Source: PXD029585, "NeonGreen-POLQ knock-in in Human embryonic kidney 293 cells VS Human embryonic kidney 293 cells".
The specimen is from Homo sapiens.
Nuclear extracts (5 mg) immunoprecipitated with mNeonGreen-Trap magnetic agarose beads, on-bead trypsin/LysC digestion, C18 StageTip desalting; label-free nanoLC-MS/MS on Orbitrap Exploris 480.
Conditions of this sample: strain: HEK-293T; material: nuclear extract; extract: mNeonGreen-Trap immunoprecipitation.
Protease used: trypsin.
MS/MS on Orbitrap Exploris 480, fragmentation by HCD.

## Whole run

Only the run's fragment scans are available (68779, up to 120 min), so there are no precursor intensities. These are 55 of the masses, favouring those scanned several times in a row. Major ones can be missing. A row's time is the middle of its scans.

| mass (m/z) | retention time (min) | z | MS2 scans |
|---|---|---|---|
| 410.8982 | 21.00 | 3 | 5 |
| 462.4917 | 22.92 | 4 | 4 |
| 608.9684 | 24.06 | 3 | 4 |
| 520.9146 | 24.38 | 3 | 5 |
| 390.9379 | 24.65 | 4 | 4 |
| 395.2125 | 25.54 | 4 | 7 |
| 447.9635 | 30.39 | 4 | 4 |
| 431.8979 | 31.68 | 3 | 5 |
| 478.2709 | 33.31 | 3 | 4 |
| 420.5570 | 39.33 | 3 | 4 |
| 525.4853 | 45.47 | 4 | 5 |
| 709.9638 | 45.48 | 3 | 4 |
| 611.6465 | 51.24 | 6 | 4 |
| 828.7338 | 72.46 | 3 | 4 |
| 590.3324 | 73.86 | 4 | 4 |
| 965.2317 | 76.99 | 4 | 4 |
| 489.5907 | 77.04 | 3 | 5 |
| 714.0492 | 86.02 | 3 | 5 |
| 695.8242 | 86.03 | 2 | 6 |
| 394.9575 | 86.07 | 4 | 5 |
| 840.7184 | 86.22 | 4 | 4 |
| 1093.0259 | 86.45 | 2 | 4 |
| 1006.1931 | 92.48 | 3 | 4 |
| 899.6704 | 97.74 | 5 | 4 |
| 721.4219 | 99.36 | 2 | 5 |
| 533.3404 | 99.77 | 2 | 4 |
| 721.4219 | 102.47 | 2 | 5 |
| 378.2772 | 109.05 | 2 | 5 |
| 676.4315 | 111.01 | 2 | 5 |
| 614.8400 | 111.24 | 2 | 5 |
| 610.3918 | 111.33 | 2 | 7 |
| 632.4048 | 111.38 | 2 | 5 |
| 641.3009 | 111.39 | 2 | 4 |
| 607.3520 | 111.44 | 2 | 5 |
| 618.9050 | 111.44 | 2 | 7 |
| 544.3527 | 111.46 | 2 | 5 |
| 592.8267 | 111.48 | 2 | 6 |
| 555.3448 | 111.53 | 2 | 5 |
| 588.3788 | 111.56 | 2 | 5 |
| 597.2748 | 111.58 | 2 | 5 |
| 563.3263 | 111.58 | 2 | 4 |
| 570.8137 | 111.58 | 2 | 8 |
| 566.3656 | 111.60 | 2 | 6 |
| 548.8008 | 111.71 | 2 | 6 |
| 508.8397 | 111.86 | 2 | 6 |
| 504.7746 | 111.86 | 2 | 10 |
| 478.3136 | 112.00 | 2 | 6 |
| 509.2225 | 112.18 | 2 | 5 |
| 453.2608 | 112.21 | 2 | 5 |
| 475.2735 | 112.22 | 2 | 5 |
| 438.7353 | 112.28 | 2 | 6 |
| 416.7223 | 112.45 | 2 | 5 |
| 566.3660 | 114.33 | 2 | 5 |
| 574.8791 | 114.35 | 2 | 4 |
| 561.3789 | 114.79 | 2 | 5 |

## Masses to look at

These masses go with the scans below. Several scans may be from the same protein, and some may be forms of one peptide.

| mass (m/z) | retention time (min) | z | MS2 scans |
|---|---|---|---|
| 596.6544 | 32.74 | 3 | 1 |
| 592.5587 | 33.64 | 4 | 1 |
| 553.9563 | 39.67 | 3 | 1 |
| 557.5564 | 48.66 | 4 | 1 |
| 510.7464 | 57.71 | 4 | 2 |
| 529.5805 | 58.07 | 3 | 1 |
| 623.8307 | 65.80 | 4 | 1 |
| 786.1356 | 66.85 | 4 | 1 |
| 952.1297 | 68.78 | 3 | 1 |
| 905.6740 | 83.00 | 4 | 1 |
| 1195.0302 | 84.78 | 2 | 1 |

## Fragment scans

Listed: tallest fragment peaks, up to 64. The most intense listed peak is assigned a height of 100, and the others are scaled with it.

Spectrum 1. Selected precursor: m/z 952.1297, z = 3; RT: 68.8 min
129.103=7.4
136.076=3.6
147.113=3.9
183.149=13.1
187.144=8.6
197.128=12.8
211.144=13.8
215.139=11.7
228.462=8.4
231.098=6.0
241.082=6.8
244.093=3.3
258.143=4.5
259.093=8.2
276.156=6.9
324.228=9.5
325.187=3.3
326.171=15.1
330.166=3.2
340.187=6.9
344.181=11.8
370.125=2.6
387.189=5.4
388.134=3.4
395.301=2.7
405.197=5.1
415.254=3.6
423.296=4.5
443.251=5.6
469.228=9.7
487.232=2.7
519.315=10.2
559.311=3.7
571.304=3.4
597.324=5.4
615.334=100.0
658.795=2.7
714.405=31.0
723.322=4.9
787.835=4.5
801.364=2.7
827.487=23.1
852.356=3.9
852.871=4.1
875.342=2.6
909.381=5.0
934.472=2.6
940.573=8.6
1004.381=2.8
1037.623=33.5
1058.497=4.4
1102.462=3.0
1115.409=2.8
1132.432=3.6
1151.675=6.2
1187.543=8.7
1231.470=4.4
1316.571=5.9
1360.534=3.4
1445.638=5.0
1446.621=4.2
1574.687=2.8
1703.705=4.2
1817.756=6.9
Leading candidate: LTEVQDDKEEEEEENPLLVPLEEK
How sure: 99%
Other candidates: none in contention
From: pre-rRNA 2'-O-ribose RNA methyltransferase FTSJ3 (FTSJ3, Q8IY81)
Explained peaks:
y1-H2O	129.103
y1	147.113
int(PL-CO)	183.149
a2	187.144
b2-H2O	197.128
int(PL)	211.144
b2	215.139
int(TE)	231.098
int(EE-H2O)	241.082
int(QD)	244.093
y2-H2O	258.143
int(EE)	259.093
y2	276.156
int(PLL)	324.228
int(NPL)	325.187
b3-H2O	326.171
int(TEV)	330.166
int(PLE)	340.187
b3	344.181
int(EEE-H2O)	370.125
y3-H2O	387.189
int(EEE)	388.134
y3	405.197
a4	415.254
int(PLLV)	423.296
b4	443.251
int(PLEE)	469.228
y9 2+	519.315
b5	571.304
y5-H2O	597.324
y5	615.334
b11 2+	658.795
y6	714.405
b12 2+	723.322
b13 2+	787.835
b7	801.364
y7	827.487
b14 2+	852.356
b15 2+	909.381
y8	940.573
y9	1037.623
b9	1058.497
y10	1151.675
b10	1187.543
b11	1316.571
b12	1445.638
b13	1574.687
b14	1703.705
b15	1817.756

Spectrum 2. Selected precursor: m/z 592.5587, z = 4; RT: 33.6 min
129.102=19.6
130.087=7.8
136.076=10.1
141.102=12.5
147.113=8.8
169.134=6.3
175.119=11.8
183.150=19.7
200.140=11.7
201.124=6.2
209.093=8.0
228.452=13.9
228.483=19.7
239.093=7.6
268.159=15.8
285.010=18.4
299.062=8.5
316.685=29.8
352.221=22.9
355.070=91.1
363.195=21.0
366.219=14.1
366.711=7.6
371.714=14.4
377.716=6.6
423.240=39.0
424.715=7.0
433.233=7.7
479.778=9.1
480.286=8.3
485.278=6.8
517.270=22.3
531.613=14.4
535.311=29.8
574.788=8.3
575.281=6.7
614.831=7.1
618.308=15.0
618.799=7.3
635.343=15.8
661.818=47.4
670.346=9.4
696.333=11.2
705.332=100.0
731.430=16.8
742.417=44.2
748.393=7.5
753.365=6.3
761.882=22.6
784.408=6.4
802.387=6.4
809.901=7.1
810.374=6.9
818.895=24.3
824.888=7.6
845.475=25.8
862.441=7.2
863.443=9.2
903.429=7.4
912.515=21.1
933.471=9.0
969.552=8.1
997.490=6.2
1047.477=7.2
Leading candidate: LHRGAPVNISSSDLTGRQDTSR
How sure: 99%
Other candidates: none in contention
From: Casein kinase I isoform delta (CSNK1D, P48730)
Explained peaks:
y1	175.119
int(IS)	201.124
b5 2+	268.159
b6 2+	316.685
y3	363.195
b7 2+	366.219
b8 2+	423.240
b9 2+	479.778
y9 2+	517.270
b5	535.311
y10 2+	574.788
y11 2+	618.308
y12 2+	661.818
y13-H2O 2+	696.333
y13 2+	705.332
b7	731.430
y14-NH3 2+	753.365
y14 2+	761.882
y7-NH3	802.387
y15-H2O 2+	809.901
y15-NH3 2+	810.374
y15 2+	818.895
b8	845.475
y8-NH3	903.429

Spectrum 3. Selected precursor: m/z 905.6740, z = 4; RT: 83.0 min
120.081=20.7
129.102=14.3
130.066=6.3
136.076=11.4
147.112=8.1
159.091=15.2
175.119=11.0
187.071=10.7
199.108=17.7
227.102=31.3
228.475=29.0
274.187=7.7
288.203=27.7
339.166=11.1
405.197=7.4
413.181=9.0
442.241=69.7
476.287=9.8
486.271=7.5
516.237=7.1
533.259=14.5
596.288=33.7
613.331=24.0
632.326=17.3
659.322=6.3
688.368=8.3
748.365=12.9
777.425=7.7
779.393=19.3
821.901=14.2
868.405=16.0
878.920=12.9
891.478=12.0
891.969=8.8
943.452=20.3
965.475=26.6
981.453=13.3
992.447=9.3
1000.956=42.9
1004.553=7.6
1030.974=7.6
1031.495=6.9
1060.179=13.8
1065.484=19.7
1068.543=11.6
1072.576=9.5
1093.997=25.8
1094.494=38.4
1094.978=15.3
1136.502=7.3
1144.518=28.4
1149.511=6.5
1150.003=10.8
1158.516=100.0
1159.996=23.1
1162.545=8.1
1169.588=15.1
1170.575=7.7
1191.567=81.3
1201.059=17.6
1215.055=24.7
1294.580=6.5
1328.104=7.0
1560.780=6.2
Leading candidate: RDLIDNSFNRYTFNEDEGELPEWFVQEEK
How sure: 99%
Other candidates: none in contention
From: pre-rRNA 2'-O-ribose RNA methyltransferase FTSJ3 (FTSJ3, Q8IY81)
Explained peaks:
F immonium	120.081
y1-H2O	129.102
y2-NH3 2+	130.066
Y immonium	136.076
y1	147.112
W immonium	159.091
int(EG)	187.071
int(PE-CO)	199.108
int(PE)	227.102
y3	405.197
int(PEW)	413.181
y4-NH3	516.237
y4	533.259
y9 2+	596.288
b5	613.331
y5	632.326
int(PEWFV)	659.322
b12 2+	748.365
y6	779.393
b13 2+	821.901
b14 2+	878.920
b15 2+	943.452
y7	965.475
b16-NH3 2+	992.447
b16 2+	1000.956
b17 2+	1065.484
b18 2+	1093.997
b18 2+ iso1	1094.494
b19-H2O 2+	1149.511
b19-NH3 2+	1150.003
b19 2+	1158.516
y9	1191.567
b20 2+	1215.055
b22 2+	1328.104

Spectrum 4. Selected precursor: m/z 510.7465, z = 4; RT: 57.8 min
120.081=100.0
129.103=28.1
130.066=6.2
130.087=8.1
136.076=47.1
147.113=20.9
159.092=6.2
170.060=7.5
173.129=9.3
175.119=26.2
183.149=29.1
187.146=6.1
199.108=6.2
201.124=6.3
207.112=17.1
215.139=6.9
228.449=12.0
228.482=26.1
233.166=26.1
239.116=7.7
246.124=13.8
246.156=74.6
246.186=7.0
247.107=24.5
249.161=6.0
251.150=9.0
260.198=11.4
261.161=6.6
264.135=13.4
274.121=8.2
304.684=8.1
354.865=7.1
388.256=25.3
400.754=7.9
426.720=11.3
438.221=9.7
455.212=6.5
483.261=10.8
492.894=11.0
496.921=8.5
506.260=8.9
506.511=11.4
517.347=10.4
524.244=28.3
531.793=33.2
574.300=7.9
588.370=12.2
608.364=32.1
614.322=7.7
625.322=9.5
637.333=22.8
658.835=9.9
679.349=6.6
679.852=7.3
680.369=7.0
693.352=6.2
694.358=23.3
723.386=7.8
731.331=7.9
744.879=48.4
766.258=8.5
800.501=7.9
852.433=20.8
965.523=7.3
Leading candidate: SDDDGFEIVPIEDPAKHR
How sure: 90%
Other candidates: none in contention
From: pre-rRNA 2'-O-ribose RNA methyltransferase FTSJ3 (FTSJ3, Q8IY81)
Explained peaks:
F immonium	120.081
y1	175.119
y5 2+	304.684
y9 3+	354.865
y7 2+	426.720
int(PIED)	455.212
y8 2+	483.261
y9 2+	531.793
y5	608.364
y6	723.386
b7	766.258
y7	852.433
y8	965.523

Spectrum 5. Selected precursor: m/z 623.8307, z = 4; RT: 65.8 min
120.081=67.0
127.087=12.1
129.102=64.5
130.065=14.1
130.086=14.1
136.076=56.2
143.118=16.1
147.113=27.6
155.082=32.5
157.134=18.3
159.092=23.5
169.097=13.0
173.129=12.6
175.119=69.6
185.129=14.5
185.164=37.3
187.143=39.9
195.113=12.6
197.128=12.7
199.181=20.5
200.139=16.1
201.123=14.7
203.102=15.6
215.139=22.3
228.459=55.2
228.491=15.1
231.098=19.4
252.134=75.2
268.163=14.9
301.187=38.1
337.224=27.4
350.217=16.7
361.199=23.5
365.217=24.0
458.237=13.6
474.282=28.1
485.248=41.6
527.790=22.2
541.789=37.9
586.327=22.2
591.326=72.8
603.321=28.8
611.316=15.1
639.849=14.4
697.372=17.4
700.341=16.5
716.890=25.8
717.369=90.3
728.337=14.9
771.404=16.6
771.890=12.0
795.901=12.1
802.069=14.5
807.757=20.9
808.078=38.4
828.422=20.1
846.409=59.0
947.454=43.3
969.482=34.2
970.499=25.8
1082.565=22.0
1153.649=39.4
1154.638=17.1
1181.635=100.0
Leading candidate: IVHDYRQGIVPPGLTENELWR
How sure: 99%
Other candidates: none in contention
From: Sideroflexin-1 (SFXN1, Q9H9B4)
Explained peaks:
int(PG-CO)	127.087
Y immonium	136.076
int(PG)	155.082
W immonium	159.092
y1	175.119
a2	185.164
int(LT-CO)	187.143
int(PP)	195.113
int(VP)	197.128
int(TE-CO)	203.102
int(LT)	215.139
int(TE)	231.098
int(PPG)	252.134
int(PGL)	268.163
b3	350.217
y2	361.199
int(PPGL)	365.217
y3	474.282
b8 2+	485.248
b9 2+	541.789
b10 2+	591.326
y4	603.321
b11 2+	639.849
y12-NH3 2+	697.372
y5-NH3	700.341
b13 2+	716.890
y5	717.369
y6	846.409
y7	947.454
b8	969.482
b9	1082.565
a10	1153.649
b10	1181.635

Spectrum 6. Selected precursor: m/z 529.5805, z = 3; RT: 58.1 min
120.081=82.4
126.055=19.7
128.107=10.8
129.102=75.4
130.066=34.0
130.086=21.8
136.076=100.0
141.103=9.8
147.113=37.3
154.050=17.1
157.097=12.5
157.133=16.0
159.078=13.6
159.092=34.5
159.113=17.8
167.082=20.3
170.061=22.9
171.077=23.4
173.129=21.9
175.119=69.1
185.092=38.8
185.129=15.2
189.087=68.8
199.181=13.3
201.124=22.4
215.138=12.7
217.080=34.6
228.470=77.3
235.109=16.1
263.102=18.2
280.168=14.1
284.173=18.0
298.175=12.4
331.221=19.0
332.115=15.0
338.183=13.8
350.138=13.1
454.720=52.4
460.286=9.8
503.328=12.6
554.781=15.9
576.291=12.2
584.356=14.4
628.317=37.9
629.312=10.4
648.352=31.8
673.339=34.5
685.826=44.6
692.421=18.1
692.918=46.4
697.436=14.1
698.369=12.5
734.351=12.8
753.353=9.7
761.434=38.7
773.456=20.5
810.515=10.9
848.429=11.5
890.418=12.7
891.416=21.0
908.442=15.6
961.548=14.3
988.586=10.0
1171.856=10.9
Leading candidate: SEDFSLPAYMDRR
How sure: 99%
Other candidates: none in contention
From: Cytochrome c oxidase subunit 4 isoform 1, mitochondrial (COX4I1, P13073)
Explained peaks:
F immonium	120.081
Y immonium	136.076
y1	175.119
a2	189.087
b2	217.080
int(SLP-H2O)	280.168
int(SLP)	298.175
y2	331.221
b3	332.115
int(DFS)	350.138
y7 2+	454.720
y9 2+	554.781
y10 2+	628.317
y11 2+	685.826
y7-H2O	890.418
y7-NH3	891.416
y7	908.442

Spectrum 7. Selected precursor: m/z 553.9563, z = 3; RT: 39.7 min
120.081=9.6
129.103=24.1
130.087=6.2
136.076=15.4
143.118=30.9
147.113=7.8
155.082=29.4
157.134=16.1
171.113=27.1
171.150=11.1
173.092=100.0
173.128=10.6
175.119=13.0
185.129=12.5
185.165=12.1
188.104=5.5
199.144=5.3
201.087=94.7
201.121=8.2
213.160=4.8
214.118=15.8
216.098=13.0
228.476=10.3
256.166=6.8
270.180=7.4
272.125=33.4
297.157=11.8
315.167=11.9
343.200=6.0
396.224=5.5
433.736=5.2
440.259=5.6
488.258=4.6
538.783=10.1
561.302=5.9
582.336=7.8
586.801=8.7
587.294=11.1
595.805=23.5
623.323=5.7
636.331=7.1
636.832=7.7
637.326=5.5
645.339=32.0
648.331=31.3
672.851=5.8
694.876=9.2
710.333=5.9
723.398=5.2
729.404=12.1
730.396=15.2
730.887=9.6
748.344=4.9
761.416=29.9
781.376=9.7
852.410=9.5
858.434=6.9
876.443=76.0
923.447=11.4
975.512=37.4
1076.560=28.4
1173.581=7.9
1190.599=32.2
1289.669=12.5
Leading candidate: AEAVVNTVDISEREK
How sure: 99%
Other candidates: none in contention
From: pre-rRNA 2'-O-ribose RNA methyltransferase FTSJ3 (FTSJ3, Q8IY81)
Explained peaks:
y1-H2O	129.103
y1-NH3	130.087
int(AV-CO)	143.118
y1	147.113
int(AV)	171.113
int(VV-CO)	171.150
a2	173.092
int(TV-CO)	173.128
int(NT-CO)	188.104
int(VV)	199.144
b2	201.087
int(TV)	201.121
int(VN)	214.118
int(NT)	216.098
int(AVV)	270.180
b3	272.125
int(VNT-H2O)	297.157
int(VNT)	315.167
y8 2+	488.258
y9 2+	538.783
y4	561.302
y10-H2O 2+	586.801
y10-NH3 2+	587.294
y10 2+	595.805
y11-H2O 2+	636.331
y11-NH3 2+	636.832
y11 2+	645.339
y5	648.331
y12 2+	694.876
y13 2+	730.396
y6	761.416
y7-H2O	858.434
y7	876.443
y8	975.512
y9	1076.560
y10-NH3	1173.581
y10	1190.599
y11	1289.669
Likely interfering peptide: ALAAAGYDVEK (2+, m/z 554.29): b2 185.129, b3 256.166, y6 710.333, y7 781.376, y8 852.410, y9 923.447

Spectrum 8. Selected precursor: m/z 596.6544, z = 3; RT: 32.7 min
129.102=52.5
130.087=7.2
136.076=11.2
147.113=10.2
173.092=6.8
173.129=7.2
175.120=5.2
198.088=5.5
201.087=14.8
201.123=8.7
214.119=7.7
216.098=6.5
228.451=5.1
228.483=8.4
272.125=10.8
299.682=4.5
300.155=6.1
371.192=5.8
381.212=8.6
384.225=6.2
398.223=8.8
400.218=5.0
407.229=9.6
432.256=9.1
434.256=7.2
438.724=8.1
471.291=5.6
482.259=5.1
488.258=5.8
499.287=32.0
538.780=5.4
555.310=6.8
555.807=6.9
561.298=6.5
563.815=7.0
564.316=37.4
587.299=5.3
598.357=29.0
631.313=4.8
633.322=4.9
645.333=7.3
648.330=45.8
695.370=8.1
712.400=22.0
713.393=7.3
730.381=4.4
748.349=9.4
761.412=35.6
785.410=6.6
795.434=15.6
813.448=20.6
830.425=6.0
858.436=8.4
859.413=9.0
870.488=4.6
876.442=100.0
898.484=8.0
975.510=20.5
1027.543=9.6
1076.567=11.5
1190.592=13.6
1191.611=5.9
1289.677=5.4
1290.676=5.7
Relative to scan 7, the neutral mass is about 128.09 Da heavier. Recurring here: scan 7's y8, y8 2+, y9, y9 2+, y10, y11, y11 2+ and y13 2+. Shifted by that mass: scan 7's b3 to 400.218 (b4 here).
Leading candidate: KAEAVVNTVDISEREK
How sure: 99%
Other candidates: none in contention
From: pre-rRNA 2'-O-ribose RNA methyltransferase FTSJ3 (FTSJ3, Q8IY81)
Explained peaks:
y1-H2O	129.102
y1-NH3	130.087
y1	147.113
int(AE-CO)	173.092
int(TV-CO)	173.129
int(NT-H2O)	198.088
int(AE)	201.087
int(TV)	201.123
int(VN)	214.119
int(NT)	216.098
int(AEA)	272.125
b6 2+	299.682
int(EAV)	300.155
int(AEAV)	371.192
y6 2+	381.212
int(AVVN)	384.225
b8-H2O 2+	398.223
b4	400.218
b8 2+	407.229
y3	432.256
y7 2+	438.724
a5	471.291
b5-NH3	482.259
y8 2+	488.258
b5	499.287
y9 2+	538.780
y4	561.298
y10-NH3 2+	587.299
b6	598.357
y5-NH3	631.313
y11 2+	645.333
y5	648.330
b7-NH3	695.370
b7	712.400
y13 2+	730.381
y6	761.412
b8-H2O	795.434
b8	813.448
y15 2+	830.425
y7-H2O	858.436
y7-NH3	859.413
y7	876.442
y8	975.510
b10	1027.543
y9	1076.567
y10	1190.592
y11	1289.677
y11 iso1	1290.676

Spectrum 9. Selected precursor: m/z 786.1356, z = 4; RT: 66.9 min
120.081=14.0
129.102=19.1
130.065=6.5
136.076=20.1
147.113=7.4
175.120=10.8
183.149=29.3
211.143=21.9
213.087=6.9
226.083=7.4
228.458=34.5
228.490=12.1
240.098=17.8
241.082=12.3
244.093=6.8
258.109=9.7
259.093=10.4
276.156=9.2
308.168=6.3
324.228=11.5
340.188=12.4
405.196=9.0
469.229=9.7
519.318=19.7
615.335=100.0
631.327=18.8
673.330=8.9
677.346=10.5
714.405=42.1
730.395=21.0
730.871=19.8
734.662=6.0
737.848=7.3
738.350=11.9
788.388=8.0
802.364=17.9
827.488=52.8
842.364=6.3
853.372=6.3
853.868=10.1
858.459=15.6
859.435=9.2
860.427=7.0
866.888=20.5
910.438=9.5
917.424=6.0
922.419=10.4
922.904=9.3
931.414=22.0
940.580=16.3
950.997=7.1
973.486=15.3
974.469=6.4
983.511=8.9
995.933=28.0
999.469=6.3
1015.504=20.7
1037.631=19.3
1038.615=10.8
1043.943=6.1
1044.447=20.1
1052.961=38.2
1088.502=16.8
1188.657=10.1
Compared with scan 1, the neutral mass is about 287.15 Da heavier. Recurring here: scan 1's y2, y3, y5, y6, y7, y8, y9 and y9 2+. Moved by the same mass, divided by the ion's charge: scan 1's b3 to 631.327 (b5 here), b4 to 730.395 (b6 here), b5 to 858.459 (b7 here), b7 to 1088.502 (b9 here), b11 2+ to 802.364 (b13 2+ here).
Leading candidate: MRLTEVQDDKEEEEEENPLLVPLEEK
How sure: 99%
Other candidates: none in contention
From: pre-rRNA 2'-O-ribose RNA methyltransferase FTSJ3 (FTSJ3, Q8IY81)
Explained peaks:
y1-H2O	129.102
y1	147.113
int(PL-CO)	183.149
int(PL)	211.143
int(EE-H2O)	241.082
int(QD)	244.093
int(EE)	259.093
y2	276.156
y5 2+	308.168
int(PLL)	324.228
int(PLE)	340.188
y3	405.196
int(PLEE)	469.229
y9 2+	519.318
y5	615.335
b5	631.327
b11 2+	673.330
y6	714.405
b6	730.395
b18 3+	734.662
b12 2+	737.848
b12 2+ iso1	738.350
b13 2+	802.364
y7	827.488
b7	858.459
b14 2+	866.888
b15-H2O 2+	922.419
b15-NH3 2+	922.904
b15 2+	931.414
y8	940.580
b8	973.486
b16 2+	995.933
y9	1037.631
b17-H2O 2+	1043.943
b17-NH3 2+	1044.447
b17 2+	1052.961
b9	1088.502

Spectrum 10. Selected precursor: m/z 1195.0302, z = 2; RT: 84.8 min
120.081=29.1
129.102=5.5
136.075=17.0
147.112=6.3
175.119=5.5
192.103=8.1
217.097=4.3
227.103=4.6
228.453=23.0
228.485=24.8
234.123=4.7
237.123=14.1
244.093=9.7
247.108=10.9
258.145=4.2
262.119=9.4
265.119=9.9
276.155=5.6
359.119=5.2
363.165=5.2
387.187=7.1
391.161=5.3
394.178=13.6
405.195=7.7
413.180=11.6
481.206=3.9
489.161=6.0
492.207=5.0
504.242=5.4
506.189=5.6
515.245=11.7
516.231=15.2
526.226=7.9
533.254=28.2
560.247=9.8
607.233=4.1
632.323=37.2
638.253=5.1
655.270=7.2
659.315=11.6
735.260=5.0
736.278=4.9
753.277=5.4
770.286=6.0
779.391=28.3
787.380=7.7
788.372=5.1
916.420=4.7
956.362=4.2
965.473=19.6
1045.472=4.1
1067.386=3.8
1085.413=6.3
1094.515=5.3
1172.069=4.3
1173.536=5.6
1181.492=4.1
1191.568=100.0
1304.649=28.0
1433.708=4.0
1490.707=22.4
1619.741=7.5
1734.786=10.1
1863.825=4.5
Relative to scan 3, the neutral mass is about 1230.62 Da lighter. The peaks in common include that scan's y1, y3, y4, y5, y6, y7 and y9.
Leading candidate: YTFNEDEGELPEWFVQEEK
How sure: 99%
Other candidates: none in contention
From: pre-rRNA 2'-O-ribose RNA methyltransferase FTSJ3 (FTSJ3, Q8IY81)
Explained peaks:
F immonium	120.081
y1-H2O	129.102
Y immonium	136.075
y1	147.112
int(PE)	227.103
int(FN-CO)	234.123
a2	237.123
int(NE)	244.093
b2-H2O	247.108
y2-H2O	258.145
int(FN)	262.119
b2	265.119
y2	276.155
int(NED)	359.119
int(TFN)	363.165
y3-H2O	387.187
int(FNE)	391.161
b3-H2O	394.178
y3	405.195
int(PEW)	413.180
int(TFNE)	492.207
int(FVQE)	504.242
int(FNED)	506.189
y4-H2O	515.245
y4-NH3	516.231
b4	526.226
y4	533.254
int(PEWF)	560.247
y5	632.323
b5-NH3	638.253
b5	655.270
int(PEWFV)	659.315
b6-NH3	753.277
y6	779.391
int(PEWFVQ)	787.380
b8	956.362
y7	965.473
b9-H2O	1067.386
b9	1085.413
y8	1094.515
y9	1191.568
y10	1304.649
y11	1433.708
y12	1490.707
y13	1619.741
y14	1734.786
y15	1863.825

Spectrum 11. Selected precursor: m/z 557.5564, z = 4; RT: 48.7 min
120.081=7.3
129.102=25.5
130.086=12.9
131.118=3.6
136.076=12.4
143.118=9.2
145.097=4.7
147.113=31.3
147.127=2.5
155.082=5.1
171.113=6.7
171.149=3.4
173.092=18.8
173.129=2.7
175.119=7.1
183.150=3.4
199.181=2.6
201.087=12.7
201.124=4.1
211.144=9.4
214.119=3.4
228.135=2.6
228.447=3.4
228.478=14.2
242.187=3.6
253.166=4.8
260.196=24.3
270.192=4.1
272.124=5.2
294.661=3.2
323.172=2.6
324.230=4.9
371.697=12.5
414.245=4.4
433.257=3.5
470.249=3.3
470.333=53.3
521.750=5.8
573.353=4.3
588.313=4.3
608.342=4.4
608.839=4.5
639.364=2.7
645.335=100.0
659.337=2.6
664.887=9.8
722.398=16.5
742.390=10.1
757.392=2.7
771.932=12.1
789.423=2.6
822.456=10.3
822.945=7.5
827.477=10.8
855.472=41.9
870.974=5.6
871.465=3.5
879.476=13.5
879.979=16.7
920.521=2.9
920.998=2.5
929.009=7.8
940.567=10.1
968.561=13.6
Compared with scan 7, this peptide measures about 567.35 Da heavier. The peaks in common include that scan's b2 and b3. Moved by the same mass, divided by the ion's charge: scan 7's y8 2+ to 771.932 (y13 2+ here), y9 2+ to 822.456 (y14 2+ here), y10 2+ to 879.476 (y15 2+ here), y11 2+ to 929.009 (y16 2+ here).
Leading candidate: AEAVVNTVDISEREKVAQLR
How sure: 99%
Other candidates: none in contention
From: pre-rRNA 2'-O-ribose RNA methyltransferase FTSJ3 (FTSJ3, Q8IY81)
Explained peaks:
a2	173.092
y1	175.119
b2	201.087
y2-H2O	270.192
b3	272.124
y10 2+	608.342
y10 2+ iso1	608.839
y11 2+	664.887
y12 2+	722.398
y13 2+	771.932
y14 2+	822.456
y15 2+	879.476
y15 2+ iso1	879.979
y16 2+	929.009

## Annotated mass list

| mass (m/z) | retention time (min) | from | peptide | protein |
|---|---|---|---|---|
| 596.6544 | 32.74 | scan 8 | KAEAVVNTVDISEREK | FTSJ3 |
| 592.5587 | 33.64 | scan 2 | LHRGAPVNISSSDLTGRQDTSR | CSNK1D |
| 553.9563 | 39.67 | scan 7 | AEAVVNTVDISEREK | FTSJ3 |
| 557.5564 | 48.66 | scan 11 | AEAVVNTVDISEREKVAQLR | FTSJ3 |
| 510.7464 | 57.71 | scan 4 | SDDDGFEIVPIEDPAKHR | FTSJ3 |
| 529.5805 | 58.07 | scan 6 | SEDFSLPAYMDRR | COX4I1 |
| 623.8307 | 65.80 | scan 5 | IVHDYRQGIVPPGLTENELWR | SFXN1 |
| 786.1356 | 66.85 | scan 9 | MRLTEVQDDKEEEEEENPLLVPLEEK | FTSJ3 |
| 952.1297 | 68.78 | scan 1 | LTEVQDDKEEEEEENPLLVPLEEK | FTSJ3 |
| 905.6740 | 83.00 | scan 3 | RDLIDNSFNRYTFNEDEGELPEWFVQEEK | FTSJ3 |
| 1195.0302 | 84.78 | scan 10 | YTFNEDEGELPEWFVQEEK | FTSJ3 |

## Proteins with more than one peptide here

- Scans 1, 3, 4, 7, 8, 9, 10 and 11: 8 peptides of pre-rRNA 2'-O-ribose RNA methyltransferase FTSJ3 (FTSJ3, Q8IY81). These scans cover residues 493-518, 644-661, 682-710 and 763-783 of its 847 residues.